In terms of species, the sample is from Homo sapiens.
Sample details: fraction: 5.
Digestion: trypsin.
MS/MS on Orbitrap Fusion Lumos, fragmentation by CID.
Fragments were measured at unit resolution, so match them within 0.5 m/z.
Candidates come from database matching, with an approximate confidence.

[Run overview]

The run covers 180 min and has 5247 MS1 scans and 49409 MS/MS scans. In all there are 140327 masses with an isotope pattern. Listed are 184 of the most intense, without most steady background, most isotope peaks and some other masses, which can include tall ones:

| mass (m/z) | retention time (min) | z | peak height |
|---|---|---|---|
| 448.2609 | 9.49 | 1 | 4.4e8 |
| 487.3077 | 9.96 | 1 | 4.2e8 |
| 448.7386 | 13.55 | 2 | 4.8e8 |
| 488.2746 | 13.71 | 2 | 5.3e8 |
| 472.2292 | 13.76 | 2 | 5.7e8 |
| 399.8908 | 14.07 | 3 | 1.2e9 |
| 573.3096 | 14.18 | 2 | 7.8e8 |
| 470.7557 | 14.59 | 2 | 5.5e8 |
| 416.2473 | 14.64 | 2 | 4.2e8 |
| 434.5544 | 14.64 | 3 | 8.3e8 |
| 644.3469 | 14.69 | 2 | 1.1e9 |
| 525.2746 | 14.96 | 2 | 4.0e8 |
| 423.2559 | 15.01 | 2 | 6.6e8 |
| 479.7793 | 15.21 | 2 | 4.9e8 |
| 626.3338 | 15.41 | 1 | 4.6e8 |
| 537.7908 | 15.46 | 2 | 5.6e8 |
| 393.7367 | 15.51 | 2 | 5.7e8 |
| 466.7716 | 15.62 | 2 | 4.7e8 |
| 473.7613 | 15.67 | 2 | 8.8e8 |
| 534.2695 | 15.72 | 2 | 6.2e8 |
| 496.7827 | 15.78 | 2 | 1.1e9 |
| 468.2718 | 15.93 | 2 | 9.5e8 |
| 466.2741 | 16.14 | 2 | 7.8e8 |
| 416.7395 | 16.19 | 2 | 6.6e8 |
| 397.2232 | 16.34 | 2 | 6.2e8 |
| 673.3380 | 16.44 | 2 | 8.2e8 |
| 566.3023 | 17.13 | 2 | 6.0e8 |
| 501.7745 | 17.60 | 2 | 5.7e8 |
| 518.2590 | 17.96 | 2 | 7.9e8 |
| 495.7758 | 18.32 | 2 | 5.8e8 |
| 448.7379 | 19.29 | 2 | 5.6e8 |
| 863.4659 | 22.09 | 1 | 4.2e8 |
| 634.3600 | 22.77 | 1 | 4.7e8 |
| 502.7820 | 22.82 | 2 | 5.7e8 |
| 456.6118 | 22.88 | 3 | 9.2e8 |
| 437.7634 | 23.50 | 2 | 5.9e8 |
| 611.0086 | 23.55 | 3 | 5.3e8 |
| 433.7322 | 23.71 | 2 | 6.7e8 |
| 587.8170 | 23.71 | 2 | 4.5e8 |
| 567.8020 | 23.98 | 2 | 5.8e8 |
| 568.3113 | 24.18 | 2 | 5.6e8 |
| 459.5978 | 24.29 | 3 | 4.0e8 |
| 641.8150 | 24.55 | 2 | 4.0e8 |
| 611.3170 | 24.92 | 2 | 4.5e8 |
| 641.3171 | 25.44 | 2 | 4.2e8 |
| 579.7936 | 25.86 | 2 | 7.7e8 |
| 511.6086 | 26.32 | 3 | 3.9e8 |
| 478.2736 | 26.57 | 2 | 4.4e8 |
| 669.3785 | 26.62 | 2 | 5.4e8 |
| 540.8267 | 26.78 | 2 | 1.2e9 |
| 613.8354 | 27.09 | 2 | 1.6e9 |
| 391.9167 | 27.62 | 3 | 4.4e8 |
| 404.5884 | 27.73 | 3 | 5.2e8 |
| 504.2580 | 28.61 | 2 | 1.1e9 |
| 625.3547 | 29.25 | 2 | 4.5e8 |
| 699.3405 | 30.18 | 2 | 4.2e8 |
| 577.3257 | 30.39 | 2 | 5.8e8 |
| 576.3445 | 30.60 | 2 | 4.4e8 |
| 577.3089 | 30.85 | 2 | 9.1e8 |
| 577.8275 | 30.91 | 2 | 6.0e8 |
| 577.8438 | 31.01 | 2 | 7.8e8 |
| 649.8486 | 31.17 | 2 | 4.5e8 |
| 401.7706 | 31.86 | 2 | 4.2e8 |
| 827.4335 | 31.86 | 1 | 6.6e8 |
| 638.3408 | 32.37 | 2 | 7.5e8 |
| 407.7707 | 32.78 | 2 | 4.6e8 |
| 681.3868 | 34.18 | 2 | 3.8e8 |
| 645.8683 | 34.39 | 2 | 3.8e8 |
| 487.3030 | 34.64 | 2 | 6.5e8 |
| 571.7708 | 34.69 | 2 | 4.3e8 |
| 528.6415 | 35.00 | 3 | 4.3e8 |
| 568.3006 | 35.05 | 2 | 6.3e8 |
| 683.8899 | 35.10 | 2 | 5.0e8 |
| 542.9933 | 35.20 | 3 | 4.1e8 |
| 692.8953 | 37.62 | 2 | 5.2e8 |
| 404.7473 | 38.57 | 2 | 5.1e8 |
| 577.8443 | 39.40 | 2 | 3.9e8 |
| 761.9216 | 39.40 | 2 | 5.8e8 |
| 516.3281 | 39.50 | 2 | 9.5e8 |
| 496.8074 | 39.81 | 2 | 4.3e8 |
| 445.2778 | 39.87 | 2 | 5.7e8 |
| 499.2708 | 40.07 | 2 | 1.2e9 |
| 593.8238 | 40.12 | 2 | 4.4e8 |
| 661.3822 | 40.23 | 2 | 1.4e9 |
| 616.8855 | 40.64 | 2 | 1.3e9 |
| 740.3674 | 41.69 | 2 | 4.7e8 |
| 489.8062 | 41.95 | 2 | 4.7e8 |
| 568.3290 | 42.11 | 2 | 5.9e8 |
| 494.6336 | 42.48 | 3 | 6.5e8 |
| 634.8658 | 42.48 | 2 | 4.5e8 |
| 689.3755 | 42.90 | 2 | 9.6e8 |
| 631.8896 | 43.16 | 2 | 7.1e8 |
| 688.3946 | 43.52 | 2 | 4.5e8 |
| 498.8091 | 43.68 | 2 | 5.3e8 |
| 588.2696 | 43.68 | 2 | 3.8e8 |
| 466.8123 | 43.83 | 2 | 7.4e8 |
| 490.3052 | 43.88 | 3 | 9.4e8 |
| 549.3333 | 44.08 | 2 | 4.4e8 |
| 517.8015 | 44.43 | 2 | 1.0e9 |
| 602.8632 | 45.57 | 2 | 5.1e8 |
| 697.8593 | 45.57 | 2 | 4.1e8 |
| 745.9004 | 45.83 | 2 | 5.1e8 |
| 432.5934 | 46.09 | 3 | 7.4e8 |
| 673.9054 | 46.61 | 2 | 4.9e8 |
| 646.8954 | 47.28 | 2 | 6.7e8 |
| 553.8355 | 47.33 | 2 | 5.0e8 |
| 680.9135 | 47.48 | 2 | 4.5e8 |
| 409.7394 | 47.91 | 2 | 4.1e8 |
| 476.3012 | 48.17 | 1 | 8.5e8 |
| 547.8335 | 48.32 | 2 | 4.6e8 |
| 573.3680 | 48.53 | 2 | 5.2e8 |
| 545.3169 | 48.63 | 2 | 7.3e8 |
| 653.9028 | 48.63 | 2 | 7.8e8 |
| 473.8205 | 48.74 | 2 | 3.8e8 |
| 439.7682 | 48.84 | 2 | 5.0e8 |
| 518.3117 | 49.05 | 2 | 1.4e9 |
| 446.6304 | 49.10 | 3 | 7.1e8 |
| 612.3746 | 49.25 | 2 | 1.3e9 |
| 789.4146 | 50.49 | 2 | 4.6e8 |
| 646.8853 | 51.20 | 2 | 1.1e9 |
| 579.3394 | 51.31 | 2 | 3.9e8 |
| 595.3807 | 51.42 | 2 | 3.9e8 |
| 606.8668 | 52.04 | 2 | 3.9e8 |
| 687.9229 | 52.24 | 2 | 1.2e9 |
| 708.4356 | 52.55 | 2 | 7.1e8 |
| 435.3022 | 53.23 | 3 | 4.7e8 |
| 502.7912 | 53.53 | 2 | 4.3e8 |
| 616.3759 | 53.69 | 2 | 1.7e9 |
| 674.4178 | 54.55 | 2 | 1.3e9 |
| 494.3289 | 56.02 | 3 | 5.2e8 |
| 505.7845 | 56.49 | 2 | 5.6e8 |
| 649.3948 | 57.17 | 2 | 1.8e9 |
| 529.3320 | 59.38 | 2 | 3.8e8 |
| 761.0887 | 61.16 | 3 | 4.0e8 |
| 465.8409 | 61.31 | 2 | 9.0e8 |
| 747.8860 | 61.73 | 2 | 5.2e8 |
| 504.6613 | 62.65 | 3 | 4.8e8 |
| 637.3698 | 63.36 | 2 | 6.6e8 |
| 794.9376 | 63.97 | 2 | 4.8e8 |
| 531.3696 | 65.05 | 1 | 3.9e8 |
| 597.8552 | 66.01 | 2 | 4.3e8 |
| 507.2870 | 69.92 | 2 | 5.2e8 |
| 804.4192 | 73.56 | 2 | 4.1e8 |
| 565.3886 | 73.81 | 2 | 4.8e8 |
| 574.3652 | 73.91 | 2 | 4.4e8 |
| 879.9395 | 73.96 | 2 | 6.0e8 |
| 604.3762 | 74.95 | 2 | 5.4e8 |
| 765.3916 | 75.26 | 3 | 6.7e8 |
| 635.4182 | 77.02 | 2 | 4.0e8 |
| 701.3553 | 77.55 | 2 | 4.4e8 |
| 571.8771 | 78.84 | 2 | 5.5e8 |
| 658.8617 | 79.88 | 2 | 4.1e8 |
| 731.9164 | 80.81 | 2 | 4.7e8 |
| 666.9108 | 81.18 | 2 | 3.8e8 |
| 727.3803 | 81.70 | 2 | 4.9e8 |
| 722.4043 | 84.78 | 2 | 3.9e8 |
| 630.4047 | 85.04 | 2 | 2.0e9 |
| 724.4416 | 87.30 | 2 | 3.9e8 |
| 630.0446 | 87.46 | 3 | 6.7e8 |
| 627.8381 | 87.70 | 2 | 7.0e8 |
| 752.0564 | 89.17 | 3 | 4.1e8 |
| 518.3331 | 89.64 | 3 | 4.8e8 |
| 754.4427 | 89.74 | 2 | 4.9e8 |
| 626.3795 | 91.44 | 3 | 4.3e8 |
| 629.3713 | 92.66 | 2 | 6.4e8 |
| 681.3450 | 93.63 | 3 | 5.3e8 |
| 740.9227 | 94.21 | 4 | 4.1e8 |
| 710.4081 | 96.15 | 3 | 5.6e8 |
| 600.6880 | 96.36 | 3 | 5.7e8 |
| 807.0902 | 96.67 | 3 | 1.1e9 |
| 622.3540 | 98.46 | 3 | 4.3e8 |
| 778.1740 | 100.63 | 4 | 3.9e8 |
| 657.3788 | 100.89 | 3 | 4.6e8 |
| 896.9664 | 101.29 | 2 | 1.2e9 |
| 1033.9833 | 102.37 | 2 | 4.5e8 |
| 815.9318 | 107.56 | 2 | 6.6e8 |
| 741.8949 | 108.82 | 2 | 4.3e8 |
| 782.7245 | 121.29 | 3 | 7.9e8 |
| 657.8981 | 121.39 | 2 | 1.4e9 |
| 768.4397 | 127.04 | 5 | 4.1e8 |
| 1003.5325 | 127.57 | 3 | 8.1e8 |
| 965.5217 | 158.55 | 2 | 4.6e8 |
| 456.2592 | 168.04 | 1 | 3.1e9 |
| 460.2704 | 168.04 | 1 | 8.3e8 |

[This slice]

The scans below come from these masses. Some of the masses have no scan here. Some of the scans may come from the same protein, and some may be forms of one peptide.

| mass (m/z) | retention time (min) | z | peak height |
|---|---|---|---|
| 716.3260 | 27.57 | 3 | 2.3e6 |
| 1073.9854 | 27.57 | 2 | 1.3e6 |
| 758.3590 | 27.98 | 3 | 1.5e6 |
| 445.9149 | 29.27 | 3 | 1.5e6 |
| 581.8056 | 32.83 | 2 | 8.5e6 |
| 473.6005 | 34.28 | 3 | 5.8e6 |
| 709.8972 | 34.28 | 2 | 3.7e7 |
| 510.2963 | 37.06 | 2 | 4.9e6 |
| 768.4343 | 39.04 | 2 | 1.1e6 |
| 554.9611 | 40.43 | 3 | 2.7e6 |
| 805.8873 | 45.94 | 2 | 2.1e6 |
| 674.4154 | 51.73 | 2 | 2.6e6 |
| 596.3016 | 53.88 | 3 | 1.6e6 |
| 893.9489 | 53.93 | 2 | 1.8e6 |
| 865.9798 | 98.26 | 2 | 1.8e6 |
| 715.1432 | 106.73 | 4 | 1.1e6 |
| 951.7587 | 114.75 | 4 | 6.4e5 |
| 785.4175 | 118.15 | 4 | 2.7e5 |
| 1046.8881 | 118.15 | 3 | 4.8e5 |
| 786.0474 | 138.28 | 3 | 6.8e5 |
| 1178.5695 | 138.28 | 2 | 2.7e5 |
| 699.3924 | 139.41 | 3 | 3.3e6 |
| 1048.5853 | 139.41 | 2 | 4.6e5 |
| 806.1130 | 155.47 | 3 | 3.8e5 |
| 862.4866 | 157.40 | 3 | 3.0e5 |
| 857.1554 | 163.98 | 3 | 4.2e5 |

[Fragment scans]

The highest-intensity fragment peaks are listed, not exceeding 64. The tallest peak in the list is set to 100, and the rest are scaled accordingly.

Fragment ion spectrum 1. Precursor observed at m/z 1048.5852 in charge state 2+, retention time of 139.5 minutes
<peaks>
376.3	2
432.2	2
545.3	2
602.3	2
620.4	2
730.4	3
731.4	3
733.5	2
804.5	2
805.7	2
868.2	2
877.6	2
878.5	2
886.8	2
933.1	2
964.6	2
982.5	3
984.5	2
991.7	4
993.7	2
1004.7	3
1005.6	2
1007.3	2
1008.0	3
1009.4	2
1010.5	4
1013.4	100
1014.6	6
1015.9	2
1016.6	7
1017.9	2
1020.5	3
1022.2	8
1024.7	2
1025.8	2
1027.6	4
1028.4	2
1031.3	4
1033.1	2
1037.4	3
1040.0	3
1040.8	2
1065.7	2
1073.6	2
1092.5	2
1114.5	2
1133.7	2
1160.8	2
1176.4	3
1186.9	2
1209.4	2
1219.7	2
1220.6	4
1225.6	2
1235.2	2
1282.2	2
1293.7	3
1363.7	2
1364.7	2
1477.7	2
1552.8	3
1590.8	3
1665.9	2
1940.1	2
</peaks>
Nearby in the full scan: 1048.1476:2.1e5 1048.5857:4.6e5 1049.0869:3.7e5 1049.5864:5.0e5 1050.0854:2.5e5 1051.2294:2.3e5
Best hit: [+229.1629]-AMLGQFSQAEALLMK[+229.1629], probability 0.90
Source protein: 12S rRNA N(4)-cytidine methyltransferase METTL15 (METTL15, A6NJ78) (or a close relative)
Matched peaks: [(376.3, "y1"), (545.3, "b3"), (620.4, "y3"), (730.4, "b5"), (733.5, "y4"), (804.5, "y5"), (877.6, "b6"), (964.6, "b7"), (1004.7, "y7"), (1005.6, "y7 iso1"), (1219.7, "y9"), (1363.7, "b11")]

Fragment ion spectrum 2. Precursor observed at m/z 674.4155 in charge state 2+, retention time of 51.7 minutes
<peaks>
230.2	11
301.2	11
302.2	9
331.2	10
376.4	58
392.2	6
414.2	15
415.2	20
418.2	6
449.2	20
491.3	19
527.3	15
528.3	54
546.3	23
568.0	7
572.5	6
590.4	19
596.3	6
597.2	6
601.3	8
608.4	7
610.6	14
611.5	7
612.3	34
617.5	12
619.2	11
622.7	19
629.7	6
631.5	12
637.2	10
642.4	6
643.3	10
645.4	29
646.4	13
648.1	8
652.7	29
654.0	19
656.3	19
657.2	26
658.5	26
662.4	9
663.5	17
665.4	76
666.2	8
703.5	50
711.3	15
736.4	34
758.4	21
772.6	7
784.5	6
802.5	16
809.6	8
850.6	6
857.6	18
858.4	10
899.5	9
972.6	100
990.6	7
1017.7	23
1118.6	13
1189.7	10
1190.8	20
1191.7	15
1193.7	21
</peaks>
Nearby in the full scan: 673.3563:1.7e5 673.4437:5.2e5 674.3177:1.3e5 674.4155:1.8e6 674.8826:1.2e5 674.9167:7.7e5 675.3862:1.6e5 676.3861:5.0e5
Best hit: [+229.1629]-TSQVLVDK[+229.1629], probability 0.99
Source protein: Multifunctional protein CAD (CAD, P27708)
Matched peaks: [(331.2, "b1"), (376.4, "y1"), (418.2, "b2"), (491.3, "y2"), (528.3, "b3-H2O"), (546.3, "b3"), (572.5, "y3-H2O"), (590.4, "y3"), (645.4, "b4"), (646.4, "b4 iso1"), (665.4, "prec-H2O++"), (703.5, "y4"), (758.4, "b5"), (784.5, "y5-H2O"), (802.5, "y5"), (857.6, "b6"), (858.4, "b6 iso1"), (972.6, "b7"), (1017.7, "y7")]

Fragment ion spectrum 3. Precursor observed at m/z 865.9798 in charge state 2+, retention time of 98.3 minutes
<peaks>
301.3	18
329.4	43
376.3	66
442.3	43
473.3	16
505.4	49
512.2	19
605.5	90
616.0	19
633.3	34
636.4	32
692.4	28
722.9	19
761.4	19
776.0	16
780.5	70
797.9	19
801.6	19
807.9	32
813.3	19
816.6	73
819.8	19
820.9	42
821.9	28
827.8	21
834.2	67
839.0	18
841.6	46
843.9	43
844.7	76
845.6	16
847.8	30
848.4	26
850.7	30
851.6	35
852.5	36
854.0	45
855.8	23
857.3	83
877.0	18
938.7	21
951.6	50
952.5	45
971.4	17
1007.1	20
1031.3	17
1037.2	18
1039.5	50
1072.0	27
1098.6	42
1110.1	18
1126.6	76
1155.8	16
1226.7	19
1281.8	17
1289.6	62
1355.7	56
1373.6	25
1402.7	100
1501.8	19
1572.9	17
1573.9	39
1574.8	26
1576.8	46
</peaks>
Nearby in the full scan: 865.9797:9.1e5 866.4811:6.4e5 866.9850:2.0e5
Best hit: [+229.1629]-VLYSC[+57.0215]VFGAEK[+229.1629], probability 0.99
Source protein: AP-5 complex subunit sigma-1 (AP5S1, Q9NUS5)
Matched peaks: [(301.3, "a1"), (329.4, "b1"), (376.3, "y1"), (442.3, "b2"), (505.4, "y2"), (605.5, "b3"), (633.3, "y4"), (692.4, "b4"), (780.5, "y5"), (852.5, "b5"), (857.3, "prec-H2O++"), (951.6, "b6"), (1039.5, "y7"), (1098.6, "b7"), (1126.6, "y8"), (1155.8, "b8"), (1226.7, "b9"), (1289.6, "y9"), (1355.7, "b10"), (1402.7, "y10")]

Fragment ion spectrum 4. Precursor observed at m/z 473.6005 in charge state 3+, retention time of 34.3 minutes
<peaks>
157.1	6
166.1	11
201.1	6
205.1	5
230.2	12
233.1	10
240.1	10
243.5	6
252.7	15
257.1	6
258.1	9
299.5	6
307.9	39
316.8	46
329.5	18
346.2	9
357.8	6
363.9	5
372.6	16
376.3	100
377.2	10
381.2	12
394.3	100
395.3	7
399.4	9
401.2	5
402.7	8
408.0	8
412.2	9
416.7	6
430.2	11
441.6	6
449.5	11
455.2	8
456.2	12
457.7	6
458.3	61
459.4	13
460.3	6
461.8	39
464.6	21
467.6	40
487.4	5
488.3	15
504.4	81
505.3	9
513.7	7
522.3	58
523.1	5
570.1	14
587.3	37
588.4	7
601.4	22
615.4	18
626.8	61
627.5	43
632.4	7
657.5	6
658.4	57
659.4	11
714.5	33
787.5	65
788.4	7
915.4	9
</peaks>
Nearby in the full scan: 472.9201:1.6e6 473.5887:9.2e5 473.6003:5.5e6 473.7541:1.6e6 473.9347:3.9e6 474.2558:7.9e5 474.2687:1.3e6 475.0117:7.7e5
Best hit: [+229.1629]-DLEAEQQK[+229.1629], probability 0.99
Source protein: Kinetochore protein NDC80 homolog (NDC80, O14777)
Matched peaks: [(252.7, "y2++"), (316.8, "y3++"), (376.3, "y1"), (377.2, "y1 iso1"), (381.2, "y4++"), (394.3, "b5++"), (408.0, "y5-H2O++"), (416.7, "y5++"), (449.5, "b6-H2O++"), (458.3, "b2 or b6++"), (467.6, "prec-H2O+++"), (487.4, "y2-NH3"), (504.4, "y2"), (505.3, "y2 iso1"), (522.3, "b7++"), (587.3, "b3"), (588.4, "b3 iso1"), (615.4, "y3-NH3"), (632.4, "y3"), (658.4, "b4"), (659.4, "b4 iso1"), (787.5, "b5"), (788.4, "b5 iso1"), (915.4, "b6")]

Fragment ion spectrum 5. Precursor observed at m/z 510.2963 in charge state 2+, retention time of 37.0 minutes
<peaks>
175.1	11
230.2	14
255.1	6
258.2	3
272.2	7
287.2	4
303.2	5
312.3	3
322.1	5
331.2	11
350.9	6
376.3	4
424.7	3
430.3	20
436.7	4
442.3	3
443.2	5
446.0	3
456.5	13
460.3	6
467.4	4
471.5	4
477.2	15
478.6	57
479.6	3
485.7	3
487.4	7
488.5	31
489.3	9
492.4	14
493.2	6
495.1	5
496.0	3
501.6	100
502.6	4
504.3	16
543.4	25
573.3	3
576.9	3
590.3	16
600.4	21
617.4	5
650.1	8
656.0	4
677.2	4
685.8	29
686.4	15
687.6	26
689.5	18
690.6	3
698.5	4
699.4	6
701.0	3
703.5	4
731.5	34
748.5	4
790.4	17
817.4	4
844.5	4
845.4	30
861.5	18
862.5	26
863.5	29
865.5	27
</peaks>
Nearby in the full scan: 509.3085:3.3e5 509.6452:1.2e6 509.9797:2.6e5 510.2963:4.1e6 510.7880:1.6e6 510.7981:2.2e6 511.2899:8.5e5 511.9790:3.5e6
Best hit: [+229.1629]-TVIGMNR, probability 0.99
Source protein: Dedicator of cytokinesis protein 5 (DOCK5, Q9H7D0)
Matched peaks: [(175.1, "y1"), (272.2, "y2-NH3"), (303.2, "a1"), (331.2, "b1"), (430.3, "b2"), (460.3, "y4-NH3"), (477.2, "y4"), (501.6, "prec-H2O++"), (543.4, "b3"), (573.3, "y5-NH3"), (590.3, "y5"), (600.4, "b4"), (689.5, "y6"), (690.6, "y6 iso1"), (703.5, "a5"), (731.5, "b5"), (817.4, "a6"), (845.4, "b6")]

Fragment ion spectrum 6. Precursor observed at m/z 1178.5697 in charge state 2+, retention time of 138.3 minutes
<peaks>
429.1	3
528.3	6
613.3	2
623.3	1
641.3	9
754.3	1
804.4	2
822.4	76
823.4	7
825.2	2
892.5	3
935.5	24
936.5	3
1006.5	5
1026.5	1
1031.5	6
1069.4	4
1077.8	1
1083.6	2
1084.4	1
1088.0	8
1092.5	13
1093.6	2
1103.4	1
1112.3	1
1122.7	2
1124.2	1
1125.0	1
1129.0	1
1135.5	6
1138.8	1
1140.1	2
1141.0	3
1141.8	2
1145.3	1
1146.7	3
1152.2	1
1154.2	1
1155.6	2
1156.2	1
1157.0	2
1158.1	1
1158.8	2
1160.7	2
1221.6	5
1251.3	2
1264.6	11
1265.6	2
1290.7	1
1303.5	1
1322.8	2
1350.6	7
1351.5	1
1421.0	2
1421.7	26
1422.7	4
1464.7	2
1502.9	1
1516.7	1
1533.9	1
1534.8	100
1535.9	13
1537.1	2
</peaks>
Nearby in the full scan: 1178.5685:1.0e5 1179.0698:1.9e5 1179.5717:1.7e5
Best hit: [+229.1629]-QEEFESIEEALPDTDVLY, probability 0.90
Source protein: Multifunctional protein CAD (CAD, P27708)
Matched peaks: [(822.4, "y7"), (823.4, "y7 iso1"), (892.5, "b5"), (935.5, "y8"), (936.5, "y8 iso1"), (1006.5, "y9"), (1092.5, "b7"), (1093.6, "b7 iso1"), (1135.5, "y10"), (1221.6, "b8"), (1264.6, "y11"), (1265.6, "y11 iso1"), (1350.6, "b9"), (1351.5, "b9 iso1"), (1421.7, "b10"), (1422.7, "b10 iso1"), (1464.7, "y13"), (1534.8, "b11"), (1535.9, "b11 iso1")]

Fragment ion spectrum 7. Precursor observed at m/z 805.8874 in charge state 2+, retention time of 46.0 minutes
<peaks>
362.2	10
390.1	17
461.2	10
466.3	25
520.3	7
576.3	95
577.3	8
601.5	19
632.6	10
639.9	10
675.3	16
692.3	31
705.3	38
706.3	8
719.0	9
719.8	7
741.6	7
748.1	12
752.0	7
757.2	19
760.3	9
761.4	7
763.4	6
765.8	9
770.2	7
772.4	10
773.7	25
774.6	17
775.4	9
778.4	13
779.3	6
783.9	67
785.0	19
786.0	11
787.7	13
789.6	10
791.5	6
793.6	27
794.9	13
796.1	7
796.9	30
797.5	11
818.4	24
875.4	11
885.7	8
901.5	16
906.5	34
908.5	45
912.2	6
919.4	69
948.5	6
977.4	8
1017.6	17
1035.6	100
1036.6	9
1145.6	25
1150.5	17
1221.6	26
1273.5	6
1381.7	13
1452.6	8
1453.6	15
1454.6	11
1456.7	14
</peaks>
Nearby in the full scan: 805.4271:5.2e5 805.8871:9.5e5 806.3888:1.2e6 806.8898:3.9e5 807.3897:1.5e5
Best hit: [+229.1629]-C[+57.0215]ADELTPEQYR, probability 0.99
Source protein: Chondroitin sulfate N-acetylgalactosaminyltransferase 2 (CSGALNACT2, Q8N6G5)
Matched peaks: [(362.2, "a1"), (390.1, "b1"), (461.2, "b2"), (466.3, "y3"), (576.3, "b3"), (675.3, "y5-NH3"), (692.3, "y5"), (705.3, "b4"), (706.3, "b4 iso1"), (796.9, "prec-H2O++"), (818.4, "b5"), (901.5, "b6-H2O"), (906.5, "y7"), (919.4, "b6"), (1017.6, "y8-H2O"), (1035.6, "y8"), (1036.6, "y8 iso1"), (1145.6, "b8"), (1150.5, "y9"), (1221.6, "y10"), (1273.5, "b9")]

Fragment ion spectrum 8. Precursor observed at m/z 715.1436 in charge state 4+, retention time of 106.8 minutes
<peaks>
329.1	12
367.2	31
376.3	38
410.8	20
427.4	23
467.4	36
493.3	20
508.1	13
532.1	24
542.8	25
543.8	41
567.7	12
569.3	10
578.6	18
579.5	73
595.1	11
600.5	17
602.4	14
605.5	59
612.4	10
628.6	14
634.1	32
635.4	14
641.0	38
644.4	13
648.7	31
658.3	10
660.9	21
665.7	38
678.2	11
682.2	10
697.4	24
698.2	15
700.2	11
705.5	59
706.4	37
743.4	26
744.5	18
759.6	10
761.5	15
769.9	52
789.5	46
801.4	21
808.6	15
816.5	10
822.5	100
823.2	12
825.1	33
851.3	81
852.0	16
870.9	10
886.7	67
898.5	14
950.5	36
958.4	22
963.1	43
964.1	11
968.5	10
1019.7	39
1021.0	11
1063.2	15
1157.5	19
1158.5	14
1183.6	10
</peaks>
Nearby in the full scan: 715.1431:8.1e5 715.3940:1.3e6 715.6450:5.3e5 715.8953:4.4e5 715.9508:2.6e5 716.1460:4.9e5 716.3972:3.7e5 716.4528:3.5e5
Best hit: [+229.1629]-GIVDQ[+0.9840]SQQAYQEAFEISK[+229.1629]K[+229.1629], probability 0.80; alternatively [+229.1629]-GIVDQSQ[+0.9840]QAYQEAFEISK[+229.1629]K[+229.1629], probability 0.10
The doubt is over which residue is modified.
Source protein: 14-3-3 protein zeta/delta (YWHAZ, P63104)
Matched peaks for the first candidate: [(376.3, "y1"), (410.8, "y3++"), (467.4, "y4++"), (532.1, "y5++"), (579.5, "b9++"), (605.5, "y6++"), (634.1, "y12+++"), (641.0, "y7++"), (660.9, "b10++"), (705.5, "y8++"), (743.4, "b5"), (769.9, "y9++"), (789.5, "b12++"), (825.1, "b13++"), (851.3, "y10++"), (886.7, "y11++"), (898.5, "b14++"), (950.5, "y12++"), (958.4, "b7"), (963.1, "b15++"), (1019.7, "b16++"), (1063.2, "b17++"), (1157.5, "b9"), (1158.5, "b9 iso1")]

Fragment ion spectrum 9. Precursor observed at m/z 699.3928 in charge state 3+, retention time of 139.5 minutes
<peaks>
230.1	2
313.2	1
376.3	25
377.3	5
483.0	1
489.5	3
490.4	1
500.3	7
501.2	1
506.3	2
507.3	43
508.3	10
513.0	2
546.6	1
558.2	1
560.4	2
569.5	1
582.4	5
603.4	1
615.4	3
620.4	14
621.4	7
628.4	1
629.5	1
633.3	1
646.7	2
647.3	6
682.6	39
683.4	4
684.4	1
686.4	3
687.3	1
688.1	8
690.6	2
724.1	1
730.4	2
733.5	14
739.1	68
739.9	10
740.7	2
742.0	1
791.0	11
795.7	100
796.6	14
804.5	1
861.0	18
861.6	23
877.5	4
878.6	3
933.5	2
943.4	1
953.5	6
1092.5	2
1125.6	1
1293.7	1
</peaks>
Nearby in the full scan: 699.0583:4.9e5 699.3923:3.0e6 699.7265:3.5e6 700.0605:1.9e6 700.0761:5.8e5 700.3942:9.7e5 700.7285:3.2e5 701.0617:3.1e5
The same neutral mass as scan 1, at another charge and at about the same time. Shared peaks include that scan's b5, b6, y1, y3 and y4.
Best hit: [+229.1629]-AMLGQFSQAEALLMK[+229.1629], probability 0.99
Source protein: 12S rRNA N(4)-cytidine methyltransferase METTL15 (METTL15, A6NJ78) (or a close relative)
Matched peaks: [(376.3, "y1"), (377.3, "y1 iso1"), (507.3, "y2"), (508.3, "y2 iso1"), (582.4, "b9++"), (620.4, "y3"), (621.4, "y3 iso1"), (647.3, "b10++"), (682.6, "b11++"), (730.4, "b5"), (733.5, "y4"), (739.1, "b12++"), (739.9, "y11-NH3++"), (795.7, "b13++"), (861.0, "b14++"), (877.5, "b6"), (878.6, "b6 iso1"), (933.5, "y6"), (1092.5, "b8")]

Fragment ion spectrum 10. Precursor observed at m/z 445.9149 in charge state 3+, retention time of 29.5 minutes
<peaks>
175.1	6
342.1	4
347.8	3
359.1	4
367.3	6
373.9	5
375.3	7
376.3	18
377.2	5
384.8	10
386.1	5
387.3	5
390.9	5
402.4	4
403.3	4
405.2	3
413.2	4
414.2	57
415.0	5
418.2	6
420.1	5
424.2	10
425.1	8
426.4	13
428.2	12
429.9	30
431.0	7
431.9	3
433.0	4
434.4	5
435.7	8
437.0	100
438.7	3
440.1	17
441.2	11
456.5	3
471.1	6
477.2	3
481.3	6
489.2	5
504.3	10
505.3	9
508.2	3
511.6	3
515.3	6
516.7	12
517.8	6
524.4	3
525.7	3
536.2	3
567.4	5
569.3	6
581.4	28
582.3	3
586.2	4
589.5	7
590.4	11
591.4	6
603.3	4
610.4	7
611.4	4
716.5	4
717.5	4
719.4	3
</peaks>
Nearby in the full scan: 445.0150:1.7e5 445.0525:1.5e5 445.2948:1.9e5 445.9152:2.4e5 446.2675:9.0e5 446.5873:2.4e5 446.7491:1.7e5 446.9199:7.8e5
Best hit: [+229.1629]-RSLFNNAER, probability 0.99
Source protein: Exportin-7 (XPO7, Q9UIA9)
Matched peaks: [(175.1, "y1"), (375.3, "y3"), (424.2, "b5++"), (440.1, "prec-H2O+++"), (489.2, "y4"), (516.7, "b7++"), (581.4, "b8++"), (603.3, "y5")]

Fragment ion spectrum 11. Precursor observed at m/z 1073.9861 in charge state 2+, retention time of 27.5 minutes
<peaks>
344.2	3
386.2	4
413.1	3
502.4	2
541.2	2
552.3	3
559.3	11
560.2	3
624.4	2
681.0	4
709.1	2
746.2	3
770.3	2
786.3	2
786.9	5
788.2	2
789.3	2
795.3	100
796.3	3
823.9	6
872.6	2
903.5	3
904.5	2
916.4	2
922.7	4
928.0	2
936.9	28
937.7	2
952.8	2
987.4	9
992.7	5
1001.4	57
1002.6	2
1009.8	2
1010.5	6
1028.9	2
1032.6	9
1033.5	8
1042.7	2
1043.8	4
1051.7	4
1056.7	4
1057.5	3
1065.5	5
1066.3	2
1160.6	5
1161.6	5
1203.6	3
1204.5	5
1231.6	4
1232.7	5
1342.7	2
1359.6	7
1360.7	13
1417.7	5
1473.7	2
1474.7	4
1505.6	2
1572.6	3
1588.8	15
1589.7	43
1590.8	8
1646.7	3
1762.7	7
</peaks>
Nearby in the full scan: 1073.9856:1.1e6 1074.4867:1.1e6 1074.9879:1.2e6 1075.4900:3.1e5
Best hit: [+229.1629]-RPC[+57.0215]PYEQAQGGDGPEEQ, probability 0.99
Source protein: Protein unc-93 homolog B1 (UNC93B1, Q9H1C4)
Matched peaks: [(386.2, "b1"), (502.4, "y4"), (559.3, "y5"), (560.2, "y5 iso1"), (770.3, "y8-H2O"), (788.2, "y8"), (795.3, "b12++"), (903.5, "b5"), (904.5, "b5 iso1"), (916.4, "y9"), (936.9, "b15++"), (987.4, "y10"), (1001.4, "b16++"), (1032.6, "b6"), (1160.6, "b7"), (1231.6, "b8"), (1342.7, "b9-NH3"), (1359.6, "b9"), (1473.7, "b11"), (1588.8, "b12"), (1646.7, "y15-H2O")]

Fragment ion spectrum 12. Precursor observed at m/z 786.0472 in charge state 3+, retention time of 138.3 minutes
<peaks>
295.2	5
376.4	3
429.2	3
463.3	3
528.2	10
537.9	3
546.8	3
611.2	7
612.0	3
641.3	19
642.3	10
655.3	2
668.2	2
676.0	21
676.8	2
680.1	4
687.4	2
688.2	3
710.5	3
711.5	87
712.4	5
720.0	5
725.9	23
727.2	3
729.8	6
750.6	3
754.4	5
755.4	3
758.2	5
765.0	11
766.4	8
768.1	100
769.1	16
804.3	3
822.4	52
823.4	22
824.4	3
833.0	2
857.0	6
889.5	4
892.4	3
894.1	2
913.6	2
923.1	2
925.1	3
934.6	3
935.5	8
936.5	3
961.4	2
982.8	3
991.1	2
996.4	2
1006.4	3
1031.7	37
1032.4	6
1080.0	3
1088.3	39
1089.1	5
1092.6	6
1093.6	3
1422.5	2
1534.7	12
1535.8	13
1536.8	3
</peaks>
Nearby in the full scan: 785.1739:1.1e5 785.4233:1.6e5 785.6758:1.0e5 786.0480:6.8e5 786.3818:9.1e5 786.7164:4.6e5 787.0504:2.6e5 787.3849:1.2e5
The same neutral mass as scan 6, in a different charge state and at about the same time. Shared peaks include scan 6's b5, b7, b11, y7, y8 and y9.
Best hit: [+229.1629]-QEEFESIEEALPDTDVLY, probability 0.90
Source protein: Multifunctional protein CAD (CAD, P27708)
Matched peaks: [(295.2, "y2"), (676.0, "b9++"), (711.5, "b10++"), (768.1, "b11++"), (804.3, "y7-H2O"), (822.4, "y7"), (823.4, "y7 iso1"), (892.4, "b5"), (935.5, "y8"), (936.5, "y8 iso1"), (961.4, "b6-H2O"), (1006.4, "y9"), (1031.7, "b16++"), (1088.3, "b17++"), (1092.6, "b7"), (1093.6, "b7 iso1"), (1534.7, "b11"), (1535.8, "b11 iso1")]

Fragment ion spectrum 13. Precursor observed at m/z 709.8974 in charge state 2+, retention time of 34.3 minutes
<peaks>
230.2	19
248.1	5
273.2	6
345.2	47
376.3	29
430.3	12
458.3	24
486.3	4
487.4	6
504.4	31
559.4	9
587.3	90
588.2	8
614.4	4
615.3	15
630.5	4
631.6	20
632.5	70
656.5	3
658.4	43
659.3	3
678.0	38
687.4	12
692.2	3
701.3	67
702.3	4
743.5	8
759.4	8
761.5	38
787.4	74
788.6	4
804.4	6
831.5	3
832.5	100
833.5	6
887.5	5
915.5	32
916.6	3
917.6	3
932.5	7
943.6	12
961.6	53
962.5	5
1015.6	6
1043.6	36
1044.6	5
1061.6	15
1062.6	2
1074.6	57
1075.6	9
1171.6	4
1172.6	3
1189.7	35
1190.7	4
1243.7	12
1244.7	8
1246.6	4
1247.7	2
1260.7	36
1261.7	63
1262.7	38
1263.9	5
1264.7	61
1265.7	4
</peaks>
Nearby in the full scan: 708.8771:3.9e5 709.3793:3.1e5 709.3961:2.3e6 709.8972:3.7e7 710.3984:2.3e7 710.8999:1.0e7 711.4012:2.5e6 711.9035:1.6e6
The same neutral mass as scan 4, in a different charge state and at about the same time. The peaks in common include that scan's b3, b4, b5, b6, y1, y2 and y3.
Best hit: [+229.1629]-DLEAEQQK[+229.1629], probability 0.99
Source protein: Kinetochore protein NDC80 homolog (NDC80, O14777)
Matched peaks: [(345.2, "b1"), (376.3, "y1"), (430.3, "a2"), (458.3, "b2"), (486.3, "y2-H2O"), (487.4, "y2-NH3"), (504.4, "y2"), (559.4, "a3"), (587.3, "b3"), (588.2, "b3 iso1"), (614.4, "y3-H2O"), (615.3, "y3-NH3"), (630.5, "a4"), (632.5, "y3"), (658.4, "b4"), (659.3, "b4 iso1"), (701.3, "prec-H2O++"), (743.5, "y4-H2O"), (759.4, "a5"), (761.5, "y4"), (787.4, "b5"), (788.6, "b5 iso1"), (832.5, "y5"), (833.5, "y5 iso1"), (887.5, "a6"), (915.5, "b6"), (916.6, "b6 iso1"), (943.6, "y6-H2O"), (961.6, "y6"), (962.5, "y6 iso1"), (1015.6, "a7"), (1043.6, "b7"), (1044.6, "b7 iso1"), (1074.6, "y7"), (1075.6, "y7 iso1")]

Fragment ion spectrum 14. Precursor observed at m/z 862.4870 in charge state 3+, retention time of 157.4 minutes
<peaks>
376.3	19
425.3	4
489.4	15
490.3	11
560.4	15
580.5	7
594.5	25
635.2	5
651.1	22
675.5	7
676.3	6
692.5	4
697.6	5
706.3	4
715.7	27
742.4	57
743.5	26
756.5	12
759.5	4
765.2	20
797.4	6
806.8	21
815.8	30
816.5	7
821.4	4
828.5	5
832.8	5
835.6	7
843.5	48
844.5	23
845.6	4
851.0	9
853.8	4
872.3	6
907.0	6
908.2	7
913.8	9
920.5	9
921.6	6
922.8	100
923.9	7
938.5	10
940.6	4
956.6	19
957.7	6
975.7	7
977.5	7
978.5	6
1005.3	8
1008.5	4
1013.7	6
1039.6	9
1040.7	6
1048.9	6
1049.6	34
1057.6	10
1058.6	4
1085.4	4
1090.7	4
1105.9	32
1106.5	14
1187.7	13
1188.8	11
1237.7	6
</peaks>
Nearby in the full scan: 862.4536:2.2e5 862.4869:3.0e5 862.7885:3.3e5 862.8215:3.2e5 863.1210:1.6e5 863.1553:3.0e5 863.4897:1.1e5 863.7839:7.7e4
Best hit: [+229.1629]-FIPSM[+15.9949]VGPILEVTLTPEVELR, probability 0.99
Source protein: Dedicator of cytokinesis protein 5 (DOCK5, Q9H7D0)
Matched peaks: [(489.4, "b7++"), (594.5, "b9++"), (651.1, "b10++"), (715.7, "b11++"), (742.4, "y6"), (743.5, "y6 iso1"), (756.5, "y13++"), (765.2, "b12++"), (815.8, "b13++"), (821.4, "b5"), (843.5, "y7"), (844.5, "y7 iso1"), (913.8, "b15-H2O++"), (920.5, "b6"), (921.6, "b6 iso1"), (922.8, "b15++"), (938.5, "y8-H2O"), (956.6, "y8"), (957.7, "y8 iso1"), (977.5, "b7"), (1039.6, "y9-H2O or y19-H2O++"), (1057.6, "y9"), (1058.6, "y9 iso1"), (1187.7, "b9"), (1188.8, "b9 iso1")]

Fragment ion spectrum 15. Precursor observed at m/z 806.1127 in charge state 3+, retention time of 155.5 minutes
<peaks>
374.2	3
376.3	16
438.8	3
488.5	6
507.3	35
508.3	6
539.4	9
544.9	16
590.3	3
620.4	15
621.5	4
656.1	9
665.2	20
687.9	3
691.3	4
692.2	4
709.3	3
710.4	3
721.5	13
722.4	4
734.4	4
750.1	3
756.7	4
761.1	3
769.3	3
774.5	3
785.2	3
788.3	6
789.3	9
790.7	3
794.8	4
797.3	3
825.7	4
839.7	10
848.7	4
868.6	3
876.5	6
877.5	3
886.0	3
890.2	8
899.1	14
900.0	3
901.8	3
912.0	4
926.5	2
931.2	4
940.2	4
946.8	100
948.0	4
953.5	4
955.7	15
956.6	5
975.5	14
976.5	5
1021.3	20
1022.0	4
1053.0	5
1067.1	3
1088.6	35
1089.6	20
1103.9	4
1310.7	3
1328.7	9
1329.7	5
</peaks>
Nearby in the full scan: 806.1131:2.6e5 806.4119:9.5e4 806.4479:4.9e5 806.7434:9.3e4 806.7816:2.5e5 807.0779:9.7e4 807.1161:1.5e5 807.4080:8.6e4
Best hit: [+229.1629]-LPSEYGVIPFESFTLMK[+229.1629], probability 0.99
Source protein: Chondroitin sulfate N-acetylgalactosaminyltransferase 2 (CSGALNACT2, Q8N6G5)
Matched peaks: [(376.3, "y1"), (507.3, "y2"), (508.3, "y2 iso1"), (544.9, "b8++"), (620.4, "y3"), (621.5, "y3 iso1"), (656.1, "y9-H2O++"), (665.2, "y9++"), (721.5, "y4"), (839.7, "b13-H2O++"), (868.6, "y5"), (876.5, "b6"), (877.5, "b6 iso1"), (899.1, "b14++"), (946.8, "b15-H2O++"), (955.7, "b15++"), (975.5, "b7"), (976.5, "b7 iso1"), (1021.3, "b16++"), (1088.6, "b8"), (1089.6, "b8 iso1"), (1310.7, "y9-H2O"), (1328.7, "y9"), (1329.7, "y9 iso1")]

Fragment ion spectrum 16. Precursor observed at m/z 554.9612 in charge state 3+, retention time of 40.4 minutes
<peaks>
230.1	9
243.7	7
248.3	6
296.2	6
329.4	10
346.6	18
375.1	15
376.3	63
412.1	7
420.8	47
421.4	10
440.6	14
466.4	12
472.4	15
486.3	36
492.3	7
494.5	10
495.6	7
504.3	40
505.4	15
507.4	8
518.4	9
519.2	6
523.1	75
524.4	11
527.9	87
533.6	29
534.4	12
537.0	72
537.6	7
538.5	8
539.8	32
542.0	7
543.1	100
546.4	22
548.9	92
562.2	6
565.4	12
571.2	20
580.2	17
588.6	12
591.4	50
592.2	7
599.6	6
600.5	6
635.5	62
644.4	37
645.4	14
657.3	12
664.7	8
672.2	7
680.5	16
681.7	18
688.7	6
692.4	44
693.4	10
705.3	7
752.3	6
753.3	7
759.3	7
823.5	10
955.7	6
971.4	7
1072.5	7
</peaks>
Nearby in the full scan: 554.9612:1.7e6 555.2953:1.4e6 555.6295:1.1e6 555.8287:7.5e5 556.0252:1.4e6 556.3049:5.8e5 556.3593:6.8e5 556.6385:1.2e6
Best hit: [+229.1629]-VHVDC[+57.0215]MTSQK[+229.1629], probability 0.99
Source protein: Multifunctional protein CAD (CAD, P27708)
Matched peaks: [(296.2, "y3++"), (329.4, "b1"), (376.3, "y1"), (420.8, "b5++"), (466.4, "b2"), (486.3, "b6++ or y2-H2O"), (492.3, "y6++"), (504.3, "y2"), (505.4, "y2 iso1"), (527.9, "b7-H2O++"), (537.0, "b7++"), (548.9, "prec-H2O+++"), (565.4, "b3"), (571.2, "b8-H2O++"), (580.2, "b8++"), (591.4, "y3"), (592.2, "y3 iso1"), (635.5, "b9-H2O++"), (644.4, "b9++"), (680.5, "b4"), (692.4, "y4"), (693.4, "y4 iso1"), (823.5, "y5"), (971.4, "b6"), (1072.5, "b7")]

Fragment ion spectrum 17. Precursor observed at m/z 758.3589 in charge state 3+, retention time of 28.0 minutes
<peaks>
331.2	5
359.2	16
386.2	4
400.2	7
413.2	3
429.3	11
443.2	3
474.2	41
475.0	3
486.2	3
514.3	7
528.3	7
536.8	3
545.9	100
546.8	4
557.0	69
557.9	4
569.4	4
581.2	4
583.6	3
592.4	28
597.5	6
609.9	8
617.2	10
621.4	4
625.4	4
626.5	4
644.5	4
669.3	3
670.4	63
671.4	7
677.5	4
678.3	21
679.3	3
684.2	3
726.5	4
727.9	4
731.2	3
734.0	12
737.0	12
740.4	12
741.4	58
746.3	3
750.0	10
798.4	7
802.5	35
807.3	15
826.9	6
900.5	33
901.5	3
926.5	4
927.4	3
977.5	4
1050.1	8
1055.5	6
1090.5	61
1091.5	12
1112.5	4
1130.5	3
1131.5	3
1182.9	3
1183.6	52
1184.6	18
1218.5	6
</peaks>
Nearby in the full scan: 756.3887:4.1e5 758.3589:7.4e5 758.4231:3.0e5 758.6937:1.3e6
Best hit: no peptide assigned

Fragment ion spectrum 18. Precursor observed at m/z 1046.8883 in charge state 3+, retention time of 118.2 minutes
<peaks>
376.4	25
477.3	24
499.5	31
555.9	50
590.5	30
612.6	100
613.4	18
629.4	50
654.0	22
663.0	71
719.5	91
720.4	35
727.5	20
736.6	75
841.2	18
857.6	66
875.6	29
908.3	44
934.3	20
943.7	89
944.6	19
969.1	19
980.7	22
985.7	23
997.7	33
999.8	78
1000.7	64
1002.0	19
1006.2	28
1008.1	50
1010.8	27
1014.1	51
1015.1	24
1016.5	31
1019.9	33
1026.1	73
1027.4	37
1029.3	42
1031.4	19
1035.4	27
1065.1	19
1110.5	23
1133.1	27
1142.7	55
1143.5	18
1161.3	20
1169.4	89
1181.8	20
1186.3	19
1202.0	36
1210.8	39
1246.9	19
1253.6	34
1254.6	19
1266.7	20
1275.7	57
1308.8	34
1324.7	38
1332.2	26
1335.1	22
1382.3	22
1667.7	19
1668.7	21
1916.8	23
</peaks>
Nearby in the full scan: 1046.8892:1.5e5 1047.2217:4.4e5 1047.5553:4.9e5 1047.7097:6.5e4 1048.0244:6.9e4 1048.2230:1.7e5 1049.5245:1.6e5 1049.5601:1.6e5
Best hit: [+229.1629]-NERPDGVLLTFGGQTALNC[+47.9847]GVELTK[+229.1629], probability 0.90
Source protein: Multifunctional protein CAD (CAD, P27708)
Matched peaks: [(376.4, "y1"), (477.3, "y2"), (499.5, "b7++"), (555.9, "b8++"), (590.5, "y3"), (612.6, "b9++"), (629.4, "b3"), (654.0, "b10-H2O++ or y10-H2O++"), (663.0, "b10++ or y10++"), (719.5, "y4"), (720.4, "y4 iso1"), (727.5, "b11-H2O++"), (736.6, "b11++"), (857.6, "b14++"), (875.6, "y6"), (908.3, "b15++ or y15++"), (943.7, "b16++"), (999.8, "b17++"), (1006.2, "y17-H2O++"), (1110.5, "b8"), (1161.3, "b20++"), (1210.8, "b21++"), (1246.9, "y22-H2O++"), (1253.6, "y9"), (1254.6, "y9 iso1"), (1324.7, "y10 or b10"), (1382.3, "b24++"), (1667.7, "y14"), (1668.7, "y14 iso1")]

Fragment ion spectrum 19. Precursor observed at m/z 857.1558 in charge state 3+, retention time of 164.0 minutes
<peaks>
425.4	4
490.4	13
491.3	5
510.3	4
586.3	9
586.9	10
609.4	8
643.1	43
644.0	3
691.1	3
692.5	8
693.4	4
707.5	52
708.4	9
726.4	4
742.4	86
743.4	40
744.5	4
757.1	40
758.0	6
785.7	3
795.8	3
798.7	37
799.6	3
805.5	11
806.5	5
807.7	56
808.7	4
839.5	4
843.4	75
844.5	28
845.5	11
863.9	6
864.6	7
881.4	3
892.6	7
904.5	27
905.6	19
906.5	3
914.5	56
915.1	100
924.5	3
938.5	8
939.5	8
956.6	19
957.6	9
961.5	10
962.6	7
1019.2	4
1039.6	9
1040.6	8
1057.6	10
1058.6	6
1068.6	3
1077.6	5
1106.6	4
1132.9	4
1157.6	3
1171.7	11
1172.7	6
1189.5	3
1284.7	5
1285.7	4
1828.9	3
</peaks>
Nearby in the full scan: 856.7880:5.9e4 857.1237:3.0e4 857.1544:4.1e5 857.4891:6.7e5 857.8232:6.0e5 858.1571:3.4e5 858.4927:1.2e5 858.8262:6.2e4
Relative to scan 14, the neutral mass is about 15.99 Da lighter. The peaks in common include scan 14's y6, y7, y8 and y9. Shifted by that mass, divided by the ion's charge: that scan's b5 to 805.5, b6 to 904.5, b7 to 961.5, b9 to 1171.7, b9++ to 586.3.
Best hit: [+229.1629]-FIPSMVGPILEVTLTPEVELR, probability 0.99
Source protein: Dedicator of cytokinesis protein 5 (DOCK5, Q9H7D0)
Matched peaks: [(490.4, "b2"), (491.3, "b2 iso1"), (586.3, "b9++"), (643.1, "b10++"), (707.5, "b11++"), (742.4, "y6"), (743.4, "y6 iso1"), (757.1, "b12++"), (798.7, "b13-H2O++"), (805.5, "b5"), (806.5, "b5 iso1"), (807.7, "b13++"), (843.4, "y7"), (844.5, "y7 iso1"), (904.5, "b6"), (905.6, "b6 iso1"), (914.5, "b15++"), (938.5, "y8-H2O"), (956.6, "y8"), (957.6, "y8 iso1"), (961.5, "b7"), (962.6, "b7 iso1"), (1039.6, "y9-H2O"), (1057.6, "y9"), (1058.6, "b8"), (1171.7, "b9"), (1172.7, "b9 iso1"), (1284.7, "b10")]

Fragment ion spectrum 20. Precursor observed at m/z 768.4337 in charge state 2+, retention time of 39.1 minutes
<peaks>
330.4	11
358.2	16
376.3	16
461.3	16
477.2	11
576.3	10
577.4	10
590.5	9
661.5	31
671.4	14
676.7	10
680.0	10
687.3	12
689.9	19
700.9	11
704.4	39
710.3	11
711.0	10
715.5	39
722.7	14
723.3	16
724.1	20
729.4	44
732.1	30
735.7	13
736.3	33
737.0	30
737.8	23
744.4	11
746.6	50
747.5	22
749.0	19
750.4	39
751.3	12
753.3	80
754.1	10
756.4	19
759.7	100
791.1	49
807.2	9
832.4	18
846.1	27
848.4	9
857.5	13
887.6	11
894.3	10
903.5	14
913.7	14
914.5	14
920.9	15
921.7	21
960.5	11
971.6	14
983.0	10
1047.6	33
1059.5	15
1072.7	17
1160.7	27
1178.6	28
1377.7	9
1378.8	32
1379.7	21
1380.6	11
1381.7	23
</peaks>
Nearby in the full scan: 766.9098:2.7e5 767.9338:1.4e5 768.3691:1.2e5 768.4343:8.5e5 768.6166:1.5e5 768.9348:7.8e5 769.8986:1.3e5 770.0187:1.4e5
Best hit: [+229.1629]-QMSQQNLTK[+229.1629], probability 0.99
Source protein: Adenomatous polyposis coli protein (APC, P25054)
Matched peaks: [(330.4, "a1"), (358.2, "b1"), (376.3, "y1"), (461.3, "a2"), (477.2, "y2"), (576.3, "b3"), (590.5, "y3"), (687.3, "b4-NH3"), (704.4, "y4"), (759.7, "prec-H2O++"), (832.4, "b5 or y5"), (960.5, "y6"), (1047.6, "y7"), (1059.5, "b7"), (1160.7, "b8"), (1178.6, "y8")]

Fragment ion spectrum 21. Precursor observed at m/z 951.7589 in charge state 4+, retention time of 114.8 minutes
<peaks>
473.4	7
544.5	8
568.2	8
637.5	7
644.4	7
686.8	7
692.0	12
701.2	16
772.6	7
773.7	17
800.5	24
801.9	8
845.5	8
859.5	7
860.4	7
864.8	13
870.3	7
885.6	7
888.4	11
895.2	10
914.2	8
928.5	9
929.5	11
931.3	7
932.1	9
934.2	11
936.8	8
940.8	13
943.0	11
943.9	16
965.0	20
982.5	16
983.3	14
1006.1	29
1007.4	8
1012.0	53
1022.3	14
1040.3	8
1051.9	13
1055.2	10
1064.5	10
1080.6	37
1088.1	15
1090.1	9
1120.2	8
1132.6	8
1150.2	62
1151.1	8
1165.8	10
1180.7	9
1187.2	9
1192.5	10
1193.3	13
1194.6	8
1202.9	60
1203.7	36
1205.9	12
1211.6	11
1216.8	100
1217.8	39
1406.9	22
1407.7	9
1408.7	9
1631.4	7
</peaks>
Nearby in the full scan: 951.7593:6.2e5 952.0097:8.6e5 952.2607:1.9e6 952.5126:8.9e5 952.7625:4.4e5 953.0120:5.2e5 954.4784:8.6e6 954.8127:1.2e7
Best hit: [+229.1629]-QWVESSPK[+229.1629]PMVSLLGSGRPTGSPLSAEFSGTR, probability 0.45; alternatively something unlisted, probability 0.55
Source protein: Tensin-3 (TNS3, Q68CZ2), if the peptide is right
Matched peaks: [(544.5, "b2"), (701.2, "b8++"), (772.6, "b4"), (800.5, "b18+++"), (859.5, "b5"), (864.8, "b11++"), (914.2, "b22+++"), (928.5, "b6-H2O"), (929.5, "b6-NH3"), (1012.0, "y28+++ or b14-H2O++"), (1064.5, "y10"), (1202.9, "y24++"), (1406.9, "y14"), (1407.7, "y14 iso1"), (1631.4, "y30++")]

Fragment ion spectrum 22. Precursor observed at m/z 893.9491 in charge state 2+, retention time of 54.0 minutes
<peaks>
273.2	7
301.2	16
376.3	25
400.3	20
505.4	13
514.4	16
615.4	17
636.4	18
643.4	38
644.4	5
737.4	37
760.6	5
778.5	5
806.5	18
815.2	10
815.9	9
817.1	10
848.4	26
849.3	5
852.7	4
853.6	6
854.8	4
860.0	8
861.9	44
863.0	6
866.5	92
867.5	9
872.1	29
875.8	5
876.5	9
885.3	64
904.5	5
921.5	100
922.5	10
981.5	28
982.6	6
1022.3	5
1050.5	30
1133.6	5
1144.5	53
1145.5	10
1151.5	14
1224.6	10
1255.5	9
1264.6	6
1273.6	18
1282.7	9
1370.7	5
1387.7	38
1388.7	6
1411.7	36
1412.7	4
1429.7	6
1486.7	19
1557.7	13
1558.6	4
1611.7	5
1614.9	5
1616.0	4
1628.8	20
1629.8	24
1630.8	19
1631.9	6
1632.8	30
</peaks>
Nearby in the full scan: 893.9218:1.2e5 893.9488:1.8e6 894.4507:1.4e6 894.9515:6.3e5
Best hit: [+229.1629]-AVNEYDETMEK[+229.1629], probability 0.99
Source protein: Intraflagellar transport protein 70B (IFT70B, Q8N4P2) (or a close relative)
Matched peaks: [(273.2, "a1"), (301.2, "b1"), (376.3, "y1"), (400.3, "b2"), (505.4, "y2"), (514.4, "b3"), (615.4, "a4"), (636.4, "y3"), (643.4, "b4"), (644.4, "b4 iso1"), (737.4, "y4"), (778.5, "a5"), (806.5, "b5"), (866.5, "y5"), (867.5, "y5 iso1"), (885.3, "prec-H2O++"), (904.5, "b6-NH3"), (921.5, "b6"), (922.5, "b6 iso1"), (981.5, "y6"), (982.6, "y6 iso1"), (1050.5, "b7"), (1133.6, "b8-H2O"), (1144.5, "y7"), (1145.5, "y7 iso1"), (1151.5, "b8"), (1255.5, "y8-H2O"), (1264.6, "b9-H2O"), (1273.6, "y8"), (1282.7, "b9"), (1370.7, "y9-NH3"), (1387.7, "y9"), (1388.7, "y9 iso1"), (1411.7, "b10"), (1412.7, "b10 iso1"), (1486.7, "y10")]

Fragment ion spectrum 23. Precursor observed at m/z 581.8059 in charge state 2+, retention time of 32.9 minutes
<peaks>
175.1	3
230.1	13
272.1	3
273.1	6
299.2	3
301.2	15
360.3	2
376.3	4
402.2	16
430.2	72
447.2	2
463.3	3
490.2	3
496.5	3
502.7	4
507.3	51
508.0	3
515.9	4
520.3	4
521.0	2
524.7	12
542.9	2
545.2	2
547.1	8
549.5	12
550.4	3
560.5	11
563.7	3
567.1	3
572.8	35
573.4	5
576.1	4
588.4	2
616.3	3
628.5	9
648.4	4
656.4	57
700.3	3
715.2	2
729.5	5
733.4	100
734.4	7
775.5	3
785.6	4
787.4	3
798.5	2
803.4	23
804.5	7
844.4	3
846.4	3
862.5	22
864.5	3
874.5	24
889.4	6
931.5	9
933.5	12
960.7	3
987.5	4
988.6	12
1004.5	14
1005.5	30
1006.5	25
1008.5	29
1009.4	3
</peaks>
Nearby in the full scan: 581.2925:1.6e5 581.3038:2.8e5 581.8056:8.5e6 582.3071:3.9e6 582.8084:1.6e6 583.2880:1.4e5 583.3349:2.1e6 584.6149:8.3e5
Best hit: [+229.1629]-AEPEFAGGR, probability 0.99
Source protein: Gametogenetin-binding protein 2 (GGNBP2, Q9H3C7)
Matched peaks: [(175.1, "y1"), (272.1, "y3-NH3"), (301.2, "b1"), (360.3, "y4"), (402.2, "a2"), (430.2, "b2"), (490.2, "y5-NH3"), (507.3, "y5"), (572.8, "prec-H2O++"), (656.4, "b4"), (733.4, "y7"), (734.4, "y7 iso1"), (775.5, "a5"), (803.4, "b5"), (804.5, "b5 iso1"), (844.4, "y8-H2O"), (862.5, "y8"), (874.5, "b6"), (931.5, "b7"), (988.6, "b8")]

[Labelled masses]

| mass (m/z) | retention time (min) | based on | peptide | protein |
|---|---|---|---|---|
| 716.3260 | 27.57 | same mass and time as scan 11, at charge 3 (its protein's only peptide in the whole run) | [+229.1629]-RPC[+57.0215]PYEQAQGGDGPEEQ | UNC93B1 (rests on one peptide) |
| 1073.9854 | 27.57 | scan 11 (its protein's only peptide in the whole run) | [+229.1629]-RPC[+57.0215]PYEQAQGGDGPEEQ | UNC93B1 (rests on one peptide) |
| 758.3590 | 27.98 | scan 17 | unassigned | - |
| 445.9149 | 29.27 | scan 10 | [+229.1629]-RSLFNNAER | XPO7 |
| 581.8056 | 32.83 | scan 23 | [+229.1629]-AEPEFAGGR | GGNBP2 |
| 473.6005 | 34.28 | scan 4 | [+229.1629]-DLEAEQQK[+229.1629] | NDC80 |
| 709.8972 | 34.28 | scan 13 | [+229.1629]-DLEAEQQK[+229.1629] | NDC80 |
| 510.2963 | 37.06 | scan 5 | [+229.1629]-TVIGMNR | DOCK5 |
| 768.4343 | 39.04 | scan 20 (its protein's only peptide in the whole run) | [+229.1629]-QMSQQNLTK[+229.1629] | APC (rests on one peptide) |
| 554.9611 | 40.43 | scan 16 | [+229.1629]-VHVDC[+57.0215]MTSQK[+229.1629] | CAD |
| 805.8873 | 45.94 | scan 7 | [+229.1629]-C[+57.0215]ADELTPEQYR | CSGALNACT2 |
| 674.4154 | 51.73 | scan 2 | [+229.1629]-TSQVLVDK[+229.1629] | CAD |
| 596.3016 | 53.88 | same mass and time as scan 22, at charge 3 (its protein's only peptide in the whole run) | [+229.1629]-AVNEYDETMEK[+229.1629] | IFT70B (or a close relative) (rests on one peptide) |
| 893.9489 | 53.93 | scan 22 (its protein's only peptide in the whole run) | [+229.1629]-AVNEYDETMEK[+229.1629] | IFT70B (or a close relative) (rests on one peptide) |
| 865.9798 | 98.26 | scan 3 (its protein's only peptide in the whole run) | [+229.1629]-VLYSC[+57.0215]VFGAEK[+229.1629] | AP5S1 (rests on one peptide) |
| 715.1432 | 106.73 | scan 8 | [+229.1629]-GIVDQ[+0.9840]SQQAYQEAFEISK[+229.1629]K[+229.1629] (site uncertain) | YWHAZ |
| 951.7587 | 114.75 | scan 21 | [+229.1629]-QWVESSPK[+229.1629]PMVSLLGSGRPTGSPLSAEFSGTR (only a guess) | TNS3, if the peptide is right |
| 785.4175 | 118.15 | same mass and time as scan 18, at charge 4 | [+229.1629]-NERPDGVLLTFGGQTALNC[+47.9847]GVELTK[+229.1629] | CAD |
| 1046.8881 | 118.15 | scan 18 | [+229.1629]-NERPDGVLLTFGGQTALNC[+47.9847]GVELTK[+229.1629] | CAD |
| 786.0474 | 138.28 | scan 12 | [+229.1629]-QEEFESIEEALPDTDVLY | CAD |
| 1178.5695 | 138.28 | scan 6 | [+229.1629]-QEEFESIEEALPDTDVLY | CAD |
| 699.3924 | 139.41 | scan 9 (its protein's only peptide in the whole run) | [+229.1629]-AMLGQFSQAEALLMK[+229.1629] | METTL15 (or a close relative) (rests on one peptide) |
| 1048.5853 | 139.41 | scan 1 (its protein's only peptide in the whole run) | [+229.1629]-AMLGQFSQAEALLMK[+229.1629] | METTL15 (or a close relative) (rests on one peptide) |
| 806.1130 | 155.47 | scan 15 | [+229.1629]-LPSEYGVIPFESFTLMK[+229.1629] | CSGALNACT2 |
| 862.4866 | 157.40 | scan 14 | [+229.1629]-FIPSM[+15.9949]VGPILEVTLTPEVELR | DOCK5 |
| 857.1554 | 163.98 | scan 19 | [+229.1629]-FIPSMVGPILEVTLTPEVELR | DOCK5 |

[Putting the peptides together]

- Scans 2, 6, 12, 16 and 18: 4 peptides of Multifunctional protein CAD (CAD, P27708). These scans cover residues 466-490, 585-592, 1451-1460 and 2126-2143 of its 2225 residues.
- Scans 5, 14 and 19: 2 peptides of Dedicator of cytokinesis protein 5 (DOCK5, Q9H7D0). These scans cover residues 939-945 and 1101-1121 of its 1870 residues.
- Scans 7 and 15: 2 peptides of Chondroitin sulfate N-acetylgalactosaminyltransferase 2 (CSGALNACT2, Q8N6G5). These scans cover residues 139-155 and 490-500 of its 542 residues.